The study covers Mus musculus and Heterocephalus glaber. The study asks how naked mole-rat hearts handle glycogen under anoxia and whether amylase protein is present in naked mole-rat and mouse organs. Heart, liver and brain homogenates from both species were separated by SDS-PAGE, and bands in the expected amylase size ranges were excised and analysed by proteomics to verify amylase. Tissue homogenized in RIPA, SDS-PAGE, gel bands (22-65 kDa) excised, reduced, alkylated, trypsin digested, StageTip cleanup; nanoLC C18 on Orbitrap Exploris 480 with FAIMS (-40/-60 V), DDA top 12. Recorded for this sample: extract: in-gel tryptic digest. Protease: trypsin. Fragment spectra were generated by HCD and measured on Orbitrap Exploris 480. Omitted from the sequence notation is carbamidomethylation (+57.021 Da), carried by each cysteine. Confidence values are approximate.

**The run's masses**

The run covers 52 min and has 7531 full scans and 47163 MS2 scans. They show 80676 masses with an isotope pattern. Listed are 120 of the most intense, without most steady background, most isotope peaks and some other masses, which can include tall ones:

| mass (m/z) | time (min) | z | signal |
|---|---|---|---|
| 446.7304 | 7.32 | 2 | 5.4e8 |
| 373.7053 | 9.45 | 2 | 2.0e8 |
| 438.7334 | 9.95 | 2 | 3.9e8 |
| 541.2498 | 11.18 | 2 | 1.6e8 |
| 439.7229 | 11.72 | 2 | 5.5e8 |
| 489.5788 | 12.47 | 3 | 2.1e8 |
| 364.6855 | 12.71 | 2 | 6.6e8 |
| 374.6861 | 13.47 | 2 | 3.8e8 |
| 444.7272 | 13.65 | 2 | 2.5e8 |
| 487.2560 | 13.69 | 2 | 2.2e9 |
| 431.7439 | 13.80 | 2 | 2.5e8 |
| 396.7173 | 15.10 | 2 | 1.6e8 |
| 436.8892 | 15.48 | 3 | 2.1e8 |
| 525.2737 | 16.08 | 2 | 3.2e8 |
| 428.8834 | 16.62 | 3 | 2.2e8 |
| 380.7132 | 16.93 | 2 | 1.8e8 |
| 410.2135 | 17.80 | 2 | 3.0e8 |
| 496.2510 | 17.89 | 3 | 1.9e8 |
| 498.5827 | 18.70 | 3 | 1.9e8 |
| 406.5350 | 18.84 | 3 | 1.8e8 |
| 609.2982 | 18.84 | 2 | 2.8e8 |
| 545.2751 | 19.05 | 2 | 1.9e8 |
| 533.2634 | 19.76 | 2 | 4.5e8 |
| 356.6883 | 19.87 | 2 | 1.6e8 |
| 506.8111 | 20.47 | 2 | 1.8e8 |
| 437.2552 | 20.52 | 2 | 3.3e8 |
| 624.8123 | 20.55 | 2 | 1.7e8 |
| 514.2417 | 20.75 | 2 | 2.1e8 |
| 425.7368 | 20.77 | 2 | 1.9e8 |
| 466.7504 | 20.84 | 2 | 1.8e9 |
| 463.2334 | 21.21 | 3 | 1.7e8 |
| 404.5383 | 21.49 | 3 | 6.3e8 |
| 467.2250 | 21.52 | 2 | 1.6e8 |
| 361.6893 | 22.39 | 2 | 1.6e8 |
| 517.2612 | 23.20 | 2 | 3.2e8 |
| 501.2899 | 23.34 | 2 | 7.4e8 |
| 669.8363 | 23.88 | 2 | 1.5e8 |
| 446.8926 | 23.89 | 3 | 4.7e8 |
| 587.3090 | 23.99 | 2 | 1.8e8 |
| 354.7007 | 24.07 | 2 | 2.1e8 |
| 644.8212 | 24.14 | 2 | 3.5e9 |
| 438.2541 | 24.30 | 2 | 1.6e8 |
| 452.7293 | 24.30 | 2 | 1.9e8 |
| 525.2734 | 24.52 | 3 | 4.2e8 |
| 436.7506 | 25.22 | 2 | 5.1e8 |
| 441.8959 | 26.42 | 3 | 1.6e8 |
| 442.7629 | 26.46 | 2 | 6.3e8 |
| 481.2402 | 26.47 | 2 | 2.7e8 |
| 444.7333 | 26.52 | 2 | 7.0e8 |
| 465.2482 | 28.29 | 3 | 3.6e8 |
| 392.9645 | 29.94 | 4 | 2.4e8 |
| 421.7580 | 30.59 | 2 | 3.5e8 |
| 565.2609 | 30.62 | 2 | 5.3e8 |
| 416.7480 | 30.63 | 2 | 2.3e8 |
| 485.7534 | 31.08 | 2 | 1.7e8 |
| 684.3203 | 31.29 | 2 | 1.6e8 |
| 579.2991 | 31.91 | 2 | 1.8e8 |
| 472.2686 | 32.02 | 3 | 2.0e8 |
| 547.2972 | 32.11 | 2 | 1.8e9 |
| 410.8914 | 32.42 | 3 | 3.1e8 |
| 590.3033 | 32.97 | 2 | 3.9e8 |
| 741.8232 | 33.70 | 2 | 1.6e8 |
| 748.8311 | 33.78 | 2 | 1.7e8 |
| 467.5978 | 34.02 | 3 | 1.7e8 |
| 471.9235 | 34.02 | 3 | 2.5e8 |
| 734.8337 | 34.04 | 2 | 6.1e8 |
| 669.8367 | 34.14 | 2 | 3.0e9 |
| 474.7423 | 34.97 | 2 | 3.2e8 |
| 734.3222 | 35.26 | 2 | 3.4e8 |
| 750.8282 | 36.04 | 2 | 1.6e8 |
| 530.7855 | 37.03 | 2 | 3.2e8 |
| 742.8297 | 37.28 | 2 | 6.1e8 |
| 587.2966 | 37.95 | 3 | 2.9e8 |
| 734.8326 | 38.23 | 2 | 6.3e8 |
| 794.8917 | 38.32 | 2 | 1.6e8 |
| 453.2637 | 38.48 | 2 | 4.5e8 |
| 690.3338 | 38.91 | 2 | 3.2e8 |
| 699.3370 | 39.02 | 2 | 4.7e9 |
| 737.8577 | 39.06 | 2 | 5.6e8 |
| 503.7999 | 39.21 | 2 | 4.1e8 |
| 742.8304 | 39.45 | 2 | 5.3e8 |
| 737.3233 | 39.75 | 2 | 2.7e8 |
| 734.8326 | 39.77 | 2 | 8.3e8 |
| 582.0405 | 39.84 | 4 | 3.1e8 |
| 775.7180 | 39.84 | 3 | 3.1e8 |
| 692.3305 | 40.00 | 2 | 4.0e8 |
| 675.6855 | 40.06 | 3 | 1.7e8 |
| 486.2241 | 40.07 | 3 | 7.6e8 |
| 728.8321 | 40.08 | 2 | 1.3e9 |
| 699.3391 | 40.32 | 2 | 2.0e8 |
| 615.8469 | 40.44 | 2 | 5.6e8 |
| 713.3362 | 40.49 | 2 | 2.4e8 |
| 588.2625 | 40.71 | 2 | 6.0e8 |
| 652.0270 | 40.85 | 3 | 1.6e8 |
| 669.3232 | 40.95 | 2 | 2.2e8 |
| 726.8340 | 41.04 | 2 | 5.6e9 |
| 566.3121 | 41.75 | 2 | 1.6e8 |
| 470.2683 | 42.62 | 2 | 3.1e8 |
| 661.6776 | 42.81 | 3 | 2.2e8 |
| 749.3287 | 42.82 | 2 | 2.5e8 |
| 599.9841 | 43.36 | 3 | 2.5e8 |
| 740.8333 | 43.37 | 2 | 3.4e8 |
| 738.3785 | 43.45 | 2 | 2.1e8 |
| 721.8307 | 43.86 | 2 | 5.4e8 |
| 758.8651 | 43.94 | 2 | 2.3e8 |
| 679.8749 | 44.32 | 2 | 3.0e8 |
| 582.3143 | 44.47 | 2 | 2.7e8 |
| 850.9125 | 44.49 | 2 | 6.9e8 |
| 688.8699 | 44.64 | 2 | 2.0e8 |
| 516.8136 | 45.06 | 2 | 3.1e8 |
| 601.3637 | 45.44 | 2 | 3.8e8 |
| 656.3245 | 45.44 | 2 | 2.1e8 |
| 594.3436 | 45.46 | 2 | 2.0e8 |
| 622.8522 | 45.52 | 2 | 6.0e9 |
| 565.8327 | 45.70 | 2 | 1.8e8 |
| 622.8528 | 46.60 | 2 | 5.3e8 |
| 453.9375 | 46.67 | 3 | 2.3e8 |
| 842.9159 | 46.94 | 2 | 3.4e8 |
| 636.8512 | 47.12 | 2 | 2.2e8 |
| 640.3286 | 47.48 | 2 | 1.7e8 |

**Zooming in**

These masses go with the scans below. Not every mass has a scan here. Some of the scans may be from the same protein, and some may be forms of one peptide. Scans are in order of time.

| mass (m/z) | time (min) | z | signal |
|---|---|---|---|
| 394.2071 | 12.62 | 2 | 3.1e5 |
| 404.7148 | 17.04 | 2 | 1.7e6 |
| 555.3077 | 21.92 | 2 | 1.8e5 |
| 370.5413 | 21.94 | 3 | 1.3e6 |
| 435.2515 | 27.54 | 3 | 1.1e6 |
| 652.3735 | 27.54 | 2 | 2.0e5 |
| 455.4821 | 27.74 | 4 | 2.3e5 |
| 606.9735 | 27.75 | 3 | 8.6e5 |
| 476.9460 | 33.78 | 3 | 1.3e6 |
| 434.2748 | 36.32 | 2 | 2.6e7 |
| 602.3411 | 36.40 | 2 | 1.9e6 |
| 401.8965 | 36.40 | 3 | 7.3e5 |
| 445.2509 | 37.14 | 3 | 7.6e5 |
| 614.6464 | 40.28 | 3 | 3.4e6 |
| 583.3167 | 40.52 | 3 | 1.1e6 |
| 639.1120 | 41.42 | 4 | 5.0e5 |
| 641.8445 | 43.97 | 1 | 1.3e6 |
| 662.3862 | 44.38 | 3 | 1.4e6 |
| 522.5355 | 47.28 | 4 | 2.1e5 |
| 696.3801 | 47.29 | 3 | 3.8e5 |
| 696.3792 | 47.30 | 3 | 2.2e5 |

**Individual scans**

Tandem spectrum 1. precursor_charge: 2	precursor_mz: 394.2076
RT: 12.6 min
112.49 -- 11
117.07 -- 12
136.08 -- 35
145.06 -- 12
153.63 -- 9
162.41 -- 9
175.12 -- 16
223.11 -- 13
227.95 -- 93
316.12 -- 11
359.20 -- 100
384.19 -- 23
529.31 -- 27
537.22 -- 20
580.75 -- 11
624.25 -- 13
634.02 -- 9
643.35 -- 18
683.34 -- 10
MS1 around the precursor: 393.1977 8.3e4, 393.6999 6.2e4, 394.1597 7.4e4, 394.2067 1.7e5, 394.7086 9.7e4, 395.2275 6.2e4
Marked peaks: 175.12 y1 | 359.20 y3 | 529.31 y5 | 643.35 y6 | 145.06 b2 | 316.12 b4 | 683.34 y7-NH3 | 117.07 a2
Interpretation: SGNGIPSR (prob. 99%)

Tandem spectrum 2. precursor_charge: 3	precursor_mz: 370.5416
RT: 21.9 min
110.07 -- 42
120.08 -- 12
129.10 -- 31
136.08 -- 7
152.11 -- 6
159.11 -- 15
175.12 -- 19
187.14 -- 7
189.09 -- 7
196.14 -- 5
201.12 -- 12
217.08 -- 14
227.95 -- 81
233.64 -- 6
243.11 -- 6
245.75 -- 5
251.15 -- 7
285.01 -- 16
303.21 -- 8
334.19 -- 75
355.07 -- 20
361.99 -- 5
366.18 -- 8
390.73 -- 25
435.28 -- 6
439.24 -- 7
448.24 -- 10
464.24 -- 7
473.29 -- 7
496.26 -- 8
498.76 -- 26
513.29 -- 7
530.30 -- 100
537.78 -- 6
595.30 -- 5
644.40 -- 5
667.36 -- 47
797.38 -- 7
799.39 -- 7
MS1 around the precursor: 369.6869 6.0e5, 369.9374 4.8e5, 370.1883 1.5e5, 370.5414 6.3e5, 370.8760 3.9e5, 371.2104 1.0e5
Marked peaks: 175.12 y1 | 473.29 y4 | 530.30 y5 | 667.36 y6 | 334.19 y6++ | 390.73 y7++ | 448.24 y8++ | 498.76 y9++ | 439.24 y8-H2O++ | 187.14 a2 | 189.09 internal TD-CO | 217.08 internal TD | 243.11 internal GNA | 251.15 internal IH | 366.18 internal DIH | 110.07 imm. H
Interpretation: LTDIHGNALR (prob. 99%)

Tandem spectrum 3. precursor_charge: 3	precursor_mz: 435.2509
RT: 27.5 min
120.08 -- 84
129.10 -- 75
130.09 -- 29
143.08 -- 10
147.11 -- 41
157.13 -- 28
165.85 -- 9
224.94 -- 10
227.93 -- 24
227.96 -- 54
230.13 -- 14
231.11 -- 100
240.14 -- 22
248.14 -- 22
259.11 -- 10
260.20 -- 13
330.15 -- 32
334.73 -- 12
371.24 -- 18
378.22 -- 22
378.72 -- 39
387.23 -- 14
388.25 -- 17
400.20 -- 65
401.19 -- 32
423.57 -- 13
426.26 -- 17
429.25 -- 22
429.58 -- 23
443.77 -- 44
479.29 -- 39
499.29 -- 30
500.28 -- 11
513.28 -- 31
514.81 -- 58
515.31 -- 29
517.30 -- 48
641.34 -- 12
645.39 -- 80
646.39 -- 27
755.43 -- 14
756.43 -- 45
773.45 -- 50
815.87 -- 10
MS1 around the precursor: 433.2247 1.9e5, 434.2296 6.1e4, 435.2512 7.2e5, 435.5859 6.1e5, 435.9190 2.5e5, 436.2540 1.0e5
Marked peaks: 147.11 y1 | 260.20 y2 | 388.25 y3 | 517.30 y4 | 645.39 y5 | 773.45 y6 | 387.23 y6++ | 443.77 y7++ | 479.29 y8++ | 514.81 y9++ | 129.10 y1-H2O | 130.09 y1-NH3 | 499.29 y4-H2O | 755.43 y6-H2O | 756.43 y6-NH3 | 378.22 y6-H2O++ | 378.72 y6-NH3++ | 259.11 b2-NH3 | 330.15 b3-NH3 | 400.20 b4-H2O | 513.28 b5-H2O | 641.34 b6-H2O | 248.14 a2 | 429.25 parent-H2O+++ | 120.08 imm. F | 429.58 parent-H2O+++ iso1
Interpretation: QFAAIQKEQLK (prob. 99%)

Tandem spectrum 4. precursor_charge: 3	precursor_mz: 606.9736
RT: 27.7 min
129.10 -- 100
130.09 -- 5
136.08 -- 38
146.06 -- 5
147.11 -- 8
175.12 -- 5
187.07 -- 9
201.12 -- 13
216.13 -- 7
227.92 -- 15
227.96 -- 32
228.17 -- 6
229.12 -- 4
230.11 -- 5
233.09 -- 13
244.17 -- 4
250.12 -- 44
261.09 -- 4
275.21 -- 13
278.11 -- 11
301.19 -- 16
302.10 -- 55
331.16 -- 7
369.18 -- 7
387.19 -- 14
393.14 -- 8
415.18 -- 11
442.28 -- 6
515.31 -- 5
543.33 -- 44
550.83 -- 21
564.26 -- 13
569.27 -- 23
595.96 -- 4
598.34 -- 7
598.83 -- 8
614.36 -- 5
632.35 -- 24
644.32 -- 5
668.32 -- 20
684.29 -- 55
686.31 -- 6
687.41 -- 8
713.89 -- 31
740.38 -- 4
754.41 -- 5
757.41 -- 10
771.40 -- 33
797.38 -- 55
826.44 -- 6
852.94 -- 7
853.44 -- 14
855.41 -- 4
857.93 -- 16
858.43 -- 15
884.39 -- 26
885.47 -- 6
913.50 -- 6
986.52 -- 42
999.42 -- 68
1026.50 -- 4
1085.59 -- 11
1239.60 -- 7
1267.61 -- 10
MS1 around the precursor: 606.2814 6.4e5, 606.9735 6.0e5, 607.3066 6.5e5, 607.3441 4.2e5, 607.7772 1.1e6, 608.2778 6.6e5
Marked peaks: 147.11 y1 | 275.21 y2 | 687.41 y6 | 515.31 y9++ | 550.83 y10++ | 632.35 y11++ | 713.89 y12++ | 771.40 y13++ | 278.11 b2 | 393.14 b3 | 129.10 y1-H2O | 130.09 y1-NH3 | 261.09 b2-NH3 | 250.12 a2 | 136.08 imm. Y
Interpretation: NYDYYASRVPESVKK (prob. 99%)
Apparently also in the isolation window: KVTQLDLDGPK (2+, m/z 607.34): 228.17 b2 | 244.17 y2 | 301.19 y3 | 757.41 y7 | 885.47 y8 | 913.50 b8 | 986.52 y9 | 1085.59 y10

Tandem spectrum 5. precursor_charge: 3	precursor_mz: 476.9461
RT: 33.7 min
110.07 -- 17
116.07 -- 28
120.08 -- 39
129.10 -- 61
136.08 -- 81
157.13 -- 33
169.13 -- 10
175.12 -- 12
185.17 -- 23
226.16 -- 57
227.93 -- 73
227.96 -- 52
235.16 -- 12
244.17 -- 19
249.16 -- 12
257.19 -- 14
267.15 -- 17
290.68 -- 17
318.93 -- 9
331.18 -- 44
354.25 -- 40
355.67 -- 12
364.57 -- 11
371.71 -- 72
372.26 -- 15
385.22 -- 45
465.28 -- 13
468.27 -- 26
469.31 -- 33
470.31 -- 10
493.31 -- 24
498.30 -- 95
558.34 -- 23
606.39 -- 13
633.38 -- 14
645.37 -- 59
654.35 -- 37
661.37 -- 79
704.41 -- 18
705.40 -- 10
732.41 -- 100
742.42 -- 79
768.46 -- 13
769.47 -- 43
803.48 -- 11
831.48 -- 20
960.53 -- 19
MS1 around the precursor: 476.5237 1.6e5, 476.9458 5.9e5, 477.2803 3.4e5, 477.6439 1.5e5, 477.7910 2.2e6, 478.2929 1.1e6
Marked peaks: 116.07 y1 | 244.17 y2 | 372.26 y3 | 469.31 y4 | 235.16 y4++ | 768.46 y7 | 385.22 b3 | 498.30 b4 | 661.37 b5 | 732.41 b6 | 831.48 b7 | 960.53 b8 | 226.16 y2-H2O | 354.25 y3-H2O | 290.68 y5-H2O++ | 704.41 a6 | 803.48 a7 | 136.08 imm. Y
Interpretation: RLDLYAVEPKKP (prob. 99%)

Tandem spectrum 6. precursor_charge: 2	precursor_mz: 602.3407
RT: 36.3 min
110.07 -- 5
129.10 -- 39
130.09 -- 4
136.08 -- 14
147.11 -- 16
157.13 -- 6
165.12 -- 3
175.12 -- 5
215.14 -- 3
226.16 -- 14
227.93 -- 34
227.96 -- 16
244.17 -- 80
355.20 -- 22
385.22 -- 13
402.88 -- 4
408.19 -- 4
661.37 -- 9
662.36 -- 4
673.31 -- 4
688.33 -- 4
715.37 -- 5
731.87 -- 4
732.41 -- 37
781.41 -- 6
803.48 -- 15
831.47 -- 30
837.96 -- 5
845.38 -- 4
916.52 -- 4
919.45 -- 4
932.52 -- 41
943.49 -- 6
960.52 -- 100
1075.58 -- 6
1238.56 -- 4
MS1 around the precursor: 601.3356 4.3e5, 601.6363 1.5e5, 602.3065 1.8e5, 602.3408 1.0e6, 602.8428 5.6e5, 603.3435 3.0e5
Against scan 5, this peptide measures about 225.15 Da lighter. Recurring here: that scan's b3, b5, b6, b7 and b8. Shifted by that mass: that scan's y3 to 147.11 (y1 here), y4 to 244.17 (y2 here).
Marked peaks: 147.11 y1 | 244.17 y2 | 385.22 b3 | 661.37 b5 | 732.41 b6 | 831.47 b7 | 960.52 b8 | 129.10 y1-H2O | 130.09 y1-NH3 | 226.16 y2-H2O | 355.20 y3-H2O | 715.37 b6-NH3 | 943.49 b8-NH3 | 803.48 a7 | 932.52 a8 | 136.08 imm. Y
Interpretation: RLDLYAVEPK (prob. 99%)

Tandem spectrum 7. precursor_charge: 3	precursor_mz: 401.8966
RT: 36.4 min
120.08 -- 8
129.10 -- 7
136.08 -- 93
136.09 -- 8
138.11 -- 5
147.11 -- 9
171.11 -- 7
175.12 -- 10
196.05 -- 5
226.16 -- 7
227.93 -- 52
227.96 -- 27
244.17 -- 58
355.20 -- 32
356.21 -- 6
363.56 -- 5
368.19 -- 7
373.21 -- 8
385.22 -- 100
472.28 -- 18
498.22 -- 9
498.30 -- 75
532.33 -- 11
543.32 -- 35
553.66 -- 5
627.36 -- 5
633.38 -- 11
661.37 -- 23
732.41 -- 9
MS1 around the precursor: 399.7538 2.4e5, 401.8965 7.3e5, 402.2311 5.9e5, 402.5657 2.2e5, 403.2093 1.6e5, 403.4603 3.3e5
Same neutral mass as scan 6, in a different charge state and at about the same time. Recurring here: scan 6's b3, b5, b6, y1 and y2.
Marked peaks: 147.11 y1 | 244.17 y2 | 373.21 y3 | 472.28 y4 | 543.32 y5 | 385.22 b3 | 498.30 b4 | 661.37 b5 | 732.41 b6 | 129.10 y1-H2O | 226.16 y2-H2O | 355.20 y3-H2O | 368.19 b3-NH3 | 171.11 internal AV | 136.08 imm. Y
Interpretation: RLDLYAVEPK (prob. 99%)

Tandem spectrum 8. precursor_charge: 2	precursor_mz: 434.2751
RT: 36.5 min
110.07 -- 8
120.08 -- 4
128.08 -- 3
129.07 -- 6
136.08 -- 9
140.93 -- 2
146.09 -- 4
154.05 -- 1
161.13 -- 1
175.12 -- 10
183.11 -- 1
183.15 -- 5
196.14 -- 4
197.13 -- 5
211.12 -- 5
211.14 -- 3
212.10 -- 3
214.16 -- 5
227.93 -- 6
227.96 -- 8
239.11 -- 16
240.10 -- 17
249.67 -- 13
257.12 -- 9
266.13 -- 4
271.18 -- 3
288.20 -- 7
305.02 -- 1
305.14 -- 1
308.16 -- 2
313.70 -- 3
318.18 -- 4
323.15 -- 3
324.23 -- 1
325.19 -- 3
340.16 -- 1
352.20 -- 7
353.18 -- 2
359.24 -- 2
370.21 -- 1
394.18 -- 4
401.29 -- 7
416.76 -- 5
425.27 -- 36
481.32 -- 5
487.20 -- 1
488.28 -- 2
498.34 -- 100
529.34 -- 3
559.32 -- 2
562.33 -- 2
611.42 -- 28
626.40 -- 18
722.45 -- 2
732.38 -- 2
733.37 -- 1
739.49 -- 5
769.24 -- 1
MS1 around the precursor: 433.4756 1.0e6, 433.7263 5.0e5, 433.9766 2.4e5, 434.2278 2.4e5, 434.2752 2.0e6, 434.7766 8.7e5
Marked peaks: 175.12 y1 | 288.20 y2 | 401.29 y3 | 498.34 y4 | 249.67 y4++ | 611.42 y5 | 739.49 y6 | 257.12 b2 | 370.21 b3 | 271.18 y2-NH3 | 481.32 y4-NH3 | 722.45 y6-NH3 | 239.11 b2-H2O | 240.10 b2-NH3 | 352.20 b3-H2O | 353.18 b3-NH3 | 562.33 b5-H2O | 425.27 parent-H2O++ | 183.15 internal IP-CO | 211.14 internal IP
Interpretation: QQIPILR (prob. 99%)

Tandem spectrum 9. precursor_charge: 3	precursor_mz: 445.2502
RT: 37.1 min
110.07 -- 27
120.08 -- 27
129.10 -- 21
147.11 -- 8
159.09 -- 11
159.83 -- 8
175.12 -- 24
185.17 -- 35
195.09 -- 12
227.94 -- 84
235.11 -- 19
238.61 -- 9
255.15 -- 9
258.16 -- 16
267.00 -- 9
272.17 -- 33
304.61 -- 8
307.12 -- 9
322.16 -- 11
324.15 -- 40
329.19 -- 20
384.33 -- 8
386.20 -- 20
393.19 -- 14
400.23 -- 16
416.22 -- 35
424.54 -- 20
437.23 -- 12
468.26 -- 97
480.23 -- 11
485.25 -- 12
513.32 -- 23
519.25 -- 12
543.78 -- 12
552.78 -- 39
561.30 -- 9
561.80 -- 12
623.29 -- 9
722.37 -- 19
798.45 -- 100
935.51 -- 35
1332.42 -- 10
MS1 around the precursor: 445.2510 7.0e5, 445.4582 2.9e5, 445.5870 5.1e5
Marked peaks: 175.12 y1 | 272.17 y2 | 400.23 y3 | 513.32 y4 | 798.45 y7 | 935.51 y8 | 468.26 y8++ | 561.30 y9++ | 722.37 b6 | 255.15 y2-NH3 | 552.78 y9-NH3++ | 185.17 a2 | 195.09 internal HG | 324.15 internal WH | 437.23 internal LWH | 110.07 imm. H | 159.09 imm. W | 561.80 y9++ iso1
Interpretation: VLWHGEVLQPR (prob. 99%)

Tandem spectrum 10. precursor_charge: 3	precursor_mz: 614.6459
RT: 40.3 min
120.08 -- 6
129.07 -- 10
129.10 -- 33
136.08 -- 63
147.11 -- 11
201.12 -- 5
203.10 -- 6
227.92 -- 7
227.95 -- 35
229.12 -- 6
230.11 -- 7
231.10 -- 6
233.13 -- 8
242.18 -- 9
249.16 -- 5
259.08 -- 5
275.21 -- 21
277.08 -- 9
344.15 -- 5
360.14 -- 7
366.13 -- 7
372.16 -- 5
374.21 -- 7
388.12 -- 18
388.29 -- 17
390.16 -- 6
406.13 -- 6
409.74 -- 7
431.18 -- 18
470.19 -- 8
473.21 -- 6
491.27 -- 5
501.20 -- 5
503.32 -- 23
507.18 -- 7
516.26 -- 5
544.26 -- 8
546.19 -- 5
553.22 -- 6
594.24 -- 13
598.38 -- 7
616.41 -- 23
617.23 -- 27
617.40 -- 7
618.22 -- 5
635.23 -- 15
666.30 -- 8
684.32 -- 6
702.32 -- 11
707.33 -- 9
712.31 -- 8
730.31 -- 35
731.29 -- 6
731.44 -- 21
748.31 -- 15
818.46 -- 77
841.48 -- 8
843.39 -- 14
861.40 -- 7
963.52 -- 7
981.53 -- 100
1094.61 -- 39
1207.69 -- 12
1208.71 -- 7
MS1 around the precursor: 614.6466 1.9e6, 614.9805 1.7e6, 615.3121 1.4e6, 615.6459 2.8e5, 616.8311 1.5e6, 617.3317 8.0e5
Marked peaks: 147.11 y1 | 275.21 y2 | 388.29 y3 | 503.32 y4 | 616.41 y5 | 731.44 y6 | 818.46 y7 | 409.74 y7++ | 981.53 y8 | 491.27 y8++ | 1094.61 y9 | 1207.69 y10 | 129.07 b2 | 230.11 b3 | 635.23 b6 | 748.31 b7 | 861.40 b8 | 129.10 y1-H2O | 963.52 y8-H2O | 470.19 b5-H2O | 617.23 b6-H2O | 684.32 b7-CH4SO | 730.31 b7-H2O | 843.39 b8-H2O | 201.12 internal DI-CO | 203.10 internal TE-CO | 229.12 internal DI | 231.10 internal TE | 242.18 internal LK | 259.08 internal EM[Oxidation]-H2O | 277.08 internal EM[Oxidation] | 360.14 internal TEE | 366.13 internal YSD | 374.21 internal M[Oxidation]IL | 388.12 internal EEM[Oxidation]-H2O | 406.13 internal EEM[Oxidation] | 431.18 internal SDID | 507.18 internal TEEM[Oxidation] | 136.08 imm. Y
Interpretation: AGTEEM[Oxidation]ILYSDIDLKK (prob. 99%)

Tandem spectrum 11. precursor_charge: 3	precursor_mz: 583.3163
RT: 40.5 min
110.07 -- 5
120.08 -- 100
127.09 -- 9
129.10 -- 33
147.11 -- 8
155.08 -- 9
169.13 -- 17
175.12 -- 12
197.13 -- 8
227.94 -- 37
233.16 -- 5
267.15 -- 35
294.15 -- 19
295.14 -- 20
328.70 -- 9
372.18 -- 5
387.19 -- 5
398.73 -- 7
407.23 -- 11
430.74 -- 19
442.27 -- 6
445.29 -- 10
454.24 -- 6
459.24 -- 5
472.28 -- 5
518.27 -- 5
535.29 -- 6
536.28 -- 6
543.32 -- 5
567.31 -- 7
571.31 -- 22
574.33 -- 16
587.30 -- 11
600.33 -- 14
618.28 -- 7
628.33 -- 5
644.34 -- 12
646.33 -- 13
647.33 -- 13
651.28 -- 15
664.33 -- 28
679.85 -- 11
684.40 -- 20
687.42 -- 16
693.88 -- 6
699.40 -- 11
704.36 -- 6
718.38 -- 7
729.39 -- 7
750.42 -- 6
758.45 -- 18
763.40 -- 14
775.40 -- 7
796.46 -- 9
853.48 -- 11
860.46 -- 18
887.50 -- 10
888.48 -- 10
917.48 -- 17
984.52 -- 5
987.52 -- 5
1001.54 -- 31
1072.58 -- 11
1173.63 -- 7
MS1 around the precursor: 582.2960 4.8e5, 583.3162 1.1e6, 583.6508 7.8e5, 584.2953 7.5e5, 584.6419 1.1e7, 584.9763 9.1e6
Marked peaks: 147.11 y1 | 294.15 y2 | 407.23 y3 | 535.29 y4 | 664.33 y5 | 763.40 y6 | 860.46 y7 | 430.74 y7++ | 917.48 y8 | 459.24 y8++ | 442.27 b4 | 571.31 b5 | 684.40 b6 | 888.48 b8 | 129.10 y1-H2O | 518.27 y4-NH3 | 600.33 y5-CH4SO | 699.40 y6-CH4SO | 796.46 y7-CH4SO | 398.73 y7-CH4SO++ | 853.48 y8-CH4SO | 543.32 a5 | 372.18 internal EEI | 387.19 internal KEE | 567.31 internal PVQ[Deamidated]QI | 120.08 imm. F
Interpretation: IAKEEIFGPVQ[Deamidated]QIM[Oxidation]K (prob. 85%); IAKEEIFGPVQQ[Deamidated]IM[Oxidation]K (prob. 15%)
The doubt is over which residue is modified.

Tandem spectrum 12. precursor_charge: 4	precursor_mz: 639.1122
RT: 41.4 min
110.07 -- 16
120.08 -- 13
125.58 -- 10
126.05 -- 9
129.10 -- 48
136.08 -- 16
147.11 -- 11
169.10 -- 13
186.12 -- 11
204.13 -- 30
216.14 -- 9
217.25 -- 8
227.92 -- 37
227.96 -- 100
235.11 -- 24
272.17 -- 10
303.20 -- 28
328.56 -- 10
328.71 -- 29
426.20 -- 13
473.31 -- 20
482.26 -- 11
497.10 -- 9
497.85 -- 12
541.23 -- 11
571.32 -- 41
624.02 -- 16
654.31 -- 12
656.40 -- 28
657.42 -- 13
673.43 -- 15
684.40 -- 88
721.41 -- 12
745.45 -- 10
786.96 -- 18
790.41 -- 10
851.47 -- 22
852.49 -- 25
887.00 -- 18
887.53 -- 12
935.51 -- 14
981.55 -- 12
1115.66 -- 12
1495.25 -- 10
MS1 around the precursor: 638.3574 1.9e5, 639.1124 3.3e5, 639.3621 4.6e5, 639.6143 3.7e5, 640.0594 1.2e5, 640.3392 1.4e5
Marked peaks: 147.11 y1 | 204.13 y2 | 303.20 y3 | 473.31 y5 | 673.43 y7 | 1115.66 y11 | 786.96 y15++ | 851.47 y16++ | 887.00 y17++ | 935.51 y18++ | 624.02 y18+++ | 571.32 b5 | 684.40 b6 | 852.49 b8 | 981.55 b9 | 129.10 y1-H2O | 186.12 y2-H2O | 656.40 y7-NH3 | 328.71 y7-NH3++ | 482.26 b9-H2O++ | 169.10 internal PA | 426.20 internal PAEQ | 541.23 internal PAEQD | 654.31 internal PAEQDL
Interpretation: ALRETLPAEQDLTTKNVSIGIVGK (prob. 90%)

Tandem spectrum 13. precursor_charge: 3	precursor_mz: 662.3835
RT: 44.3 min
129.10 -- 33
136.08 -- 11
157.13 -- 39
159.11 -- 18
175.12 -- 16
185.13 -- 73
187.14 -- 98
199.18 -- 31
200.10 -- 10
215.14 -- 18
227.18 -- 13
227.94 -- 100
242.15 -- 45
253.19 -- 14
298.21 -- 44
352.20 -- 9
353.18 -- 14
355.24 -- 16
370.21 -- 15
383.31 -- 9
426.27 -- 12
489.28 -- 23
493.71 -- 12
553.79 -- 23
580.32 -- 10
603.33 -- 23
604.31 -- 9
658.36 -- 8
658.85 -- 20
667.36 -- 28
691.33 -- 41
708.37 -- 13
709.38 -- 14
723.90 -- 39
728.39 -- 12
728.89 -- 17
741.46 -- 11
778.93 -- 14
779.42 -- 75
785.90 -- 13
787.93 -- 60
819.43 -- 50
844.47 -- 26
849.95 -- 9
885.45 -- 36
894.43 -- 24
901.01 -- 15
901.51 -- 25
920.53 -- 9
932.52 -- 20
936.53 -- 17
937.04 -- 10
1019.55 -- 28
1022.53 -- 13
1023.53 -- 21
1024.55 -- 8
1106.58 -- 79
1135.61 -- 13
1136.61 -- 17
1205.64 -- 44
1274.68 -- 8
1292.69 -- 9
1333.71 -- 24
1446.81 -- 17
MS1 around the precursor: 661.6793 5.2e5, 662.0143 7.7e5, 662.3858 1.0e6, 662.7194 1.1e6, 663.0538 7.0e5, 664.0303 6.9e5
Marked peaks: 175.12 y1 | 489.28 y4 | 604.31 y5 | 691.33 y6 | 819.43 y7 | 932.52 y8 | 1019.55 y9 | 1106.58 y10 | 553.79 y10++ | 1205.64 y11 | 603.33 y11++ | 1333.71 y12 | 667.36 y12++ | 1446.81 y13 | 723.90 y13++ | 787.93 y14++ | 844.47 y15++ | 901.01 y16++ | 936.53 y17++ | 185.13 b2 | 298.21 b3 | 658.36 y12-H2O++ | 658.85 y12-NH3++ | 778.93 y14-H2O++ | 779.42 y14-NH3++ | 157.13 a2 | 199.18 internal LI-CO | 227.18 internal LI | 242.15 internal IQ | 355.24 internal LIQ | 370.21 internal QLQ | 426.27 internal ALIQ | 901.51 y16++ iso1
Interpretation: LALIQLQVSSIKSDNVTR (prob. 99%)

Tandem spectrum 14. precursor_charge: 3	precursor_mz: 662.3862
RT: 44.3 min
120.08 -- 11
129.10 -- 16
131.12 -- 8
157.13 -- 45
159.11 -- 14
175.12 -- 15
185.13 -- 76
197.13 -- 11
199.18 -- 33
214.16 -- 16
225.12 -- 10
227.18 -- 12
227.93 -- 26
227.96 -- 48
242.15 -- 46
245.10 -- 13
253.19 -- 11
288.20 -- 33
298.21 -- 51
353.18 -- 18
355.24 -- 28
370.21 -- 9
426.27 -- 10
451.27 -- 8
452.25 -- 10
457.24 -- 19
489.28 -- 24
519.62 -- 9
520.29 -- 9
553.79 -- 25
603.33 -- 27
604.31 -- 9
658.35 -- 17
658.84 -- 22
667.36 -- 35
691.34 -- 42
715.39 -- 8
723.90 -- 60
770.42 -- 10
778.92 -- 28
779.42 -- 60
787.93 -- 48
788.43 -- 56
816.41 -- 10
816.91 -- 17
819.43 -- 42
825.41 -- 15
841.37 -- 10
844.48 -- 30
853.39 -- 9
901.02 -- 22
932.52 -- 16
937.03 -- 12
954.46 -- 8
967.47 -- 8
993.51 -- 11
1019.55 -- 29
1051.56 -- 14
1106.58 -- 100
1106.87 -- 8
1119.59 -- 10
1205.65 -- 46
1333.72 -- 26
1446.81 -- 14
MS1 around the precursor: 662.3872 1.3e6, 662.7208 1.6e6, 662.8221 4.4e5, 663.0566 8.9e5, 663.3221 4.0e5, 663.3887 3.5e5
Same precursor as scan 13 and at about the same time. Recurring here: scan 13's y11++, y12, y12++, y13, y13++, y14++, y15++ and y16++.
Marked peaks: 175.12 y1 | 489.28 y4 | 604.31 y5 | 691.34 y6 | 819.43 y7 | 932.52 y8 | 1019.55 y9 | 1106.58 y10 | 553.79 y10++ | 1205.65 y11 | 603.33 y11++ | 1333.72 y12 | 667.36 y12++ | 1446.81 y13 | 723.90 y13++ | 787.93 y14++ | 844.48 y15++ | 901.02 y16++ | 185.13 b2 | 298.21 b3 | 658.35 y12-H2O++ | 658.84 y12-NH3++ | 715.39 y13-NH3++ | 778.92 y14-H2O++ | 779.42 y14-NH3++ | 157.13 a2 | 199.18 internal LI-CO | 214.16 internal IQ-CO | 227.18 internal LI | 242.15 internal IQ | 355.24 internal LIQ | 370.21 internal QLQ | 426.27 internal ALIQ | 788.43 y14++ iso1
Interpretation: LALIQLQVSSIKSDNVTR (prob. 99%)

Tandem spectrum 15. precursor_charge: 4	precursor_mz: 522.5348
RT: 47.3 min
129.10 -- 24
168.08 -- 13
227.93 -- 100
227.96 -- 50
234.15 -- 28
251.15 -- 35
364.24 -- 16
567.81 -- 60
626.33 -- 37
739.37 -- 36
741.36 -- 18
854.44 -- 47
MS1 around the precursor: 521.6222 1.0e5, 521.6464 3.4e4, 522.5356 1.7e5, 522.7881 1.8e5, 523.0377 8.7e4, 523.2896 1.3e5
Marked peaks: 234.15 y2 | 739.37 y6 | 567.81 y10++ | 251.15 b2 | 364.24 b3 | 626.33 b5 | 854.44 b7 | 129.10 y1-H2O
Interpretation: IHLFDIDVPGKITFQESK (prob. 90%)

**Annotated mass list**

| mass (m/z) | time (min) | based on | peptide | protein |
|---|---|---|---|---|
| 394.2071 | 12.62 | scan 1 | SGNGIPSR | Ube4a |
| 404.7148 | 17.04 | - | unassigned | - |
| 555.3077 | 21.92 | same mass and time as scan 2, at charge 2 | LTDIHGNALR | 3'(2'),5'-bisphosphate nucleotidase 1 (G5AQT0) |
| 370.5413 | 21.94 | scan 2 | LTDIHGNALR | 3'(2'),5'-bisphosphate nucleotidase 1 (G5AQT0) |
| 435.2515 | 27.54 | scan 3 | QFAAIQKEQLK | Ube4a |
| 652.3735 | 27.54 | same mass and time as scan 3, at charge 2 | QFAAIQKEQLK | Ube4a |
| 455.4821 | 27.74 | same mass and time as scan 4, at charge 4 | NYDYYASRVPESVKK | 3'(2'),5'-bisphosphate nucleotidase 1 (G5AQT0) |
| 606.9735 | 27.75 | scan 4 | NYDYYASRVPESVKK | 3'(2'),5'-bisphosphate nucleotidase 1 (G5AQT0) |
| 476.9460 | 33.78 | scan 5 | RLDLYAVEPKKP | NIT2 |
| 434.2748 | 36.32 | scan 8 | QQIPILR | NIT2 |
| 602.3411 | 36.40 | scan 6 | RLDLYAVEPK | NIT2 |
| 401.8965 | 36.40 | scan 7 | RLDLYAVEPK | NIT2 |
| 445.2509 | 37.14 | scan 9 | VLWHGEVLQPR | COMTD1 |
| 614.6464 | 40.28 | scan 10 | AGTEEM[Oxidation]ILYSDIDLKK | NIT2 |
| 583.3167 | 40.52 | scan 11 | IAKEEIFGPVQ[Deamidated]QIM[Oxidation]K (site uncertain) | Aldh1a1 (or a close relative) |
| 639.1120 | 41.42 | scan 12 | ALRETLPAEQDLTTKNVSIGIVGK | Psma1 |
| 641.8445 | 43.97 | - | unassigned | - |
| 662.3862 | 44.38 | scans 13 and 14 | LALIQLQVSSIKSDNVTR | NIT2 |
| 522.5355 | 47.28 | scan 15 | IHLFDIDVPGKITFQESK | NIT2 |
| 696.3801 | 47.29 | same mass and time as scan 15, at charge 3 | IHLFDIDVPGKITFQESK | NIT2 |
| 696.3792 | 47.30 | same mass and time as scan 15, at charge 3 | IHLFDIDVPGKITFQESK | NIT2 |

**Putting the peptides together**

- Scans 1 and 3: 2 peptides of Ubiquitin conjugation factor E4 A (Ube4a, E9Q735, Mus musculus). These scans cover residues 27-37 and 105-112 of its 1028 residues.
- Scans 2 and 4: 2 peptides of 3'(2'),5'-bisphosphate nucleotidase 1 (GW7_09427, G5AQT0, Heterocephalus glaber). These scans cover residues 405-414 and 433-447 of its 451 residues.
- Scans 5, 6, 7, 8, 10, 13, 14 and 15: 6 peptides of Omega-amidase NIT2 (NIT2, A0A0P6JBC9, Heterocephalus glaber). These scans cover residues 13-30, 120-137, 242-257, 263-269 and 272-283 of its 283 residues.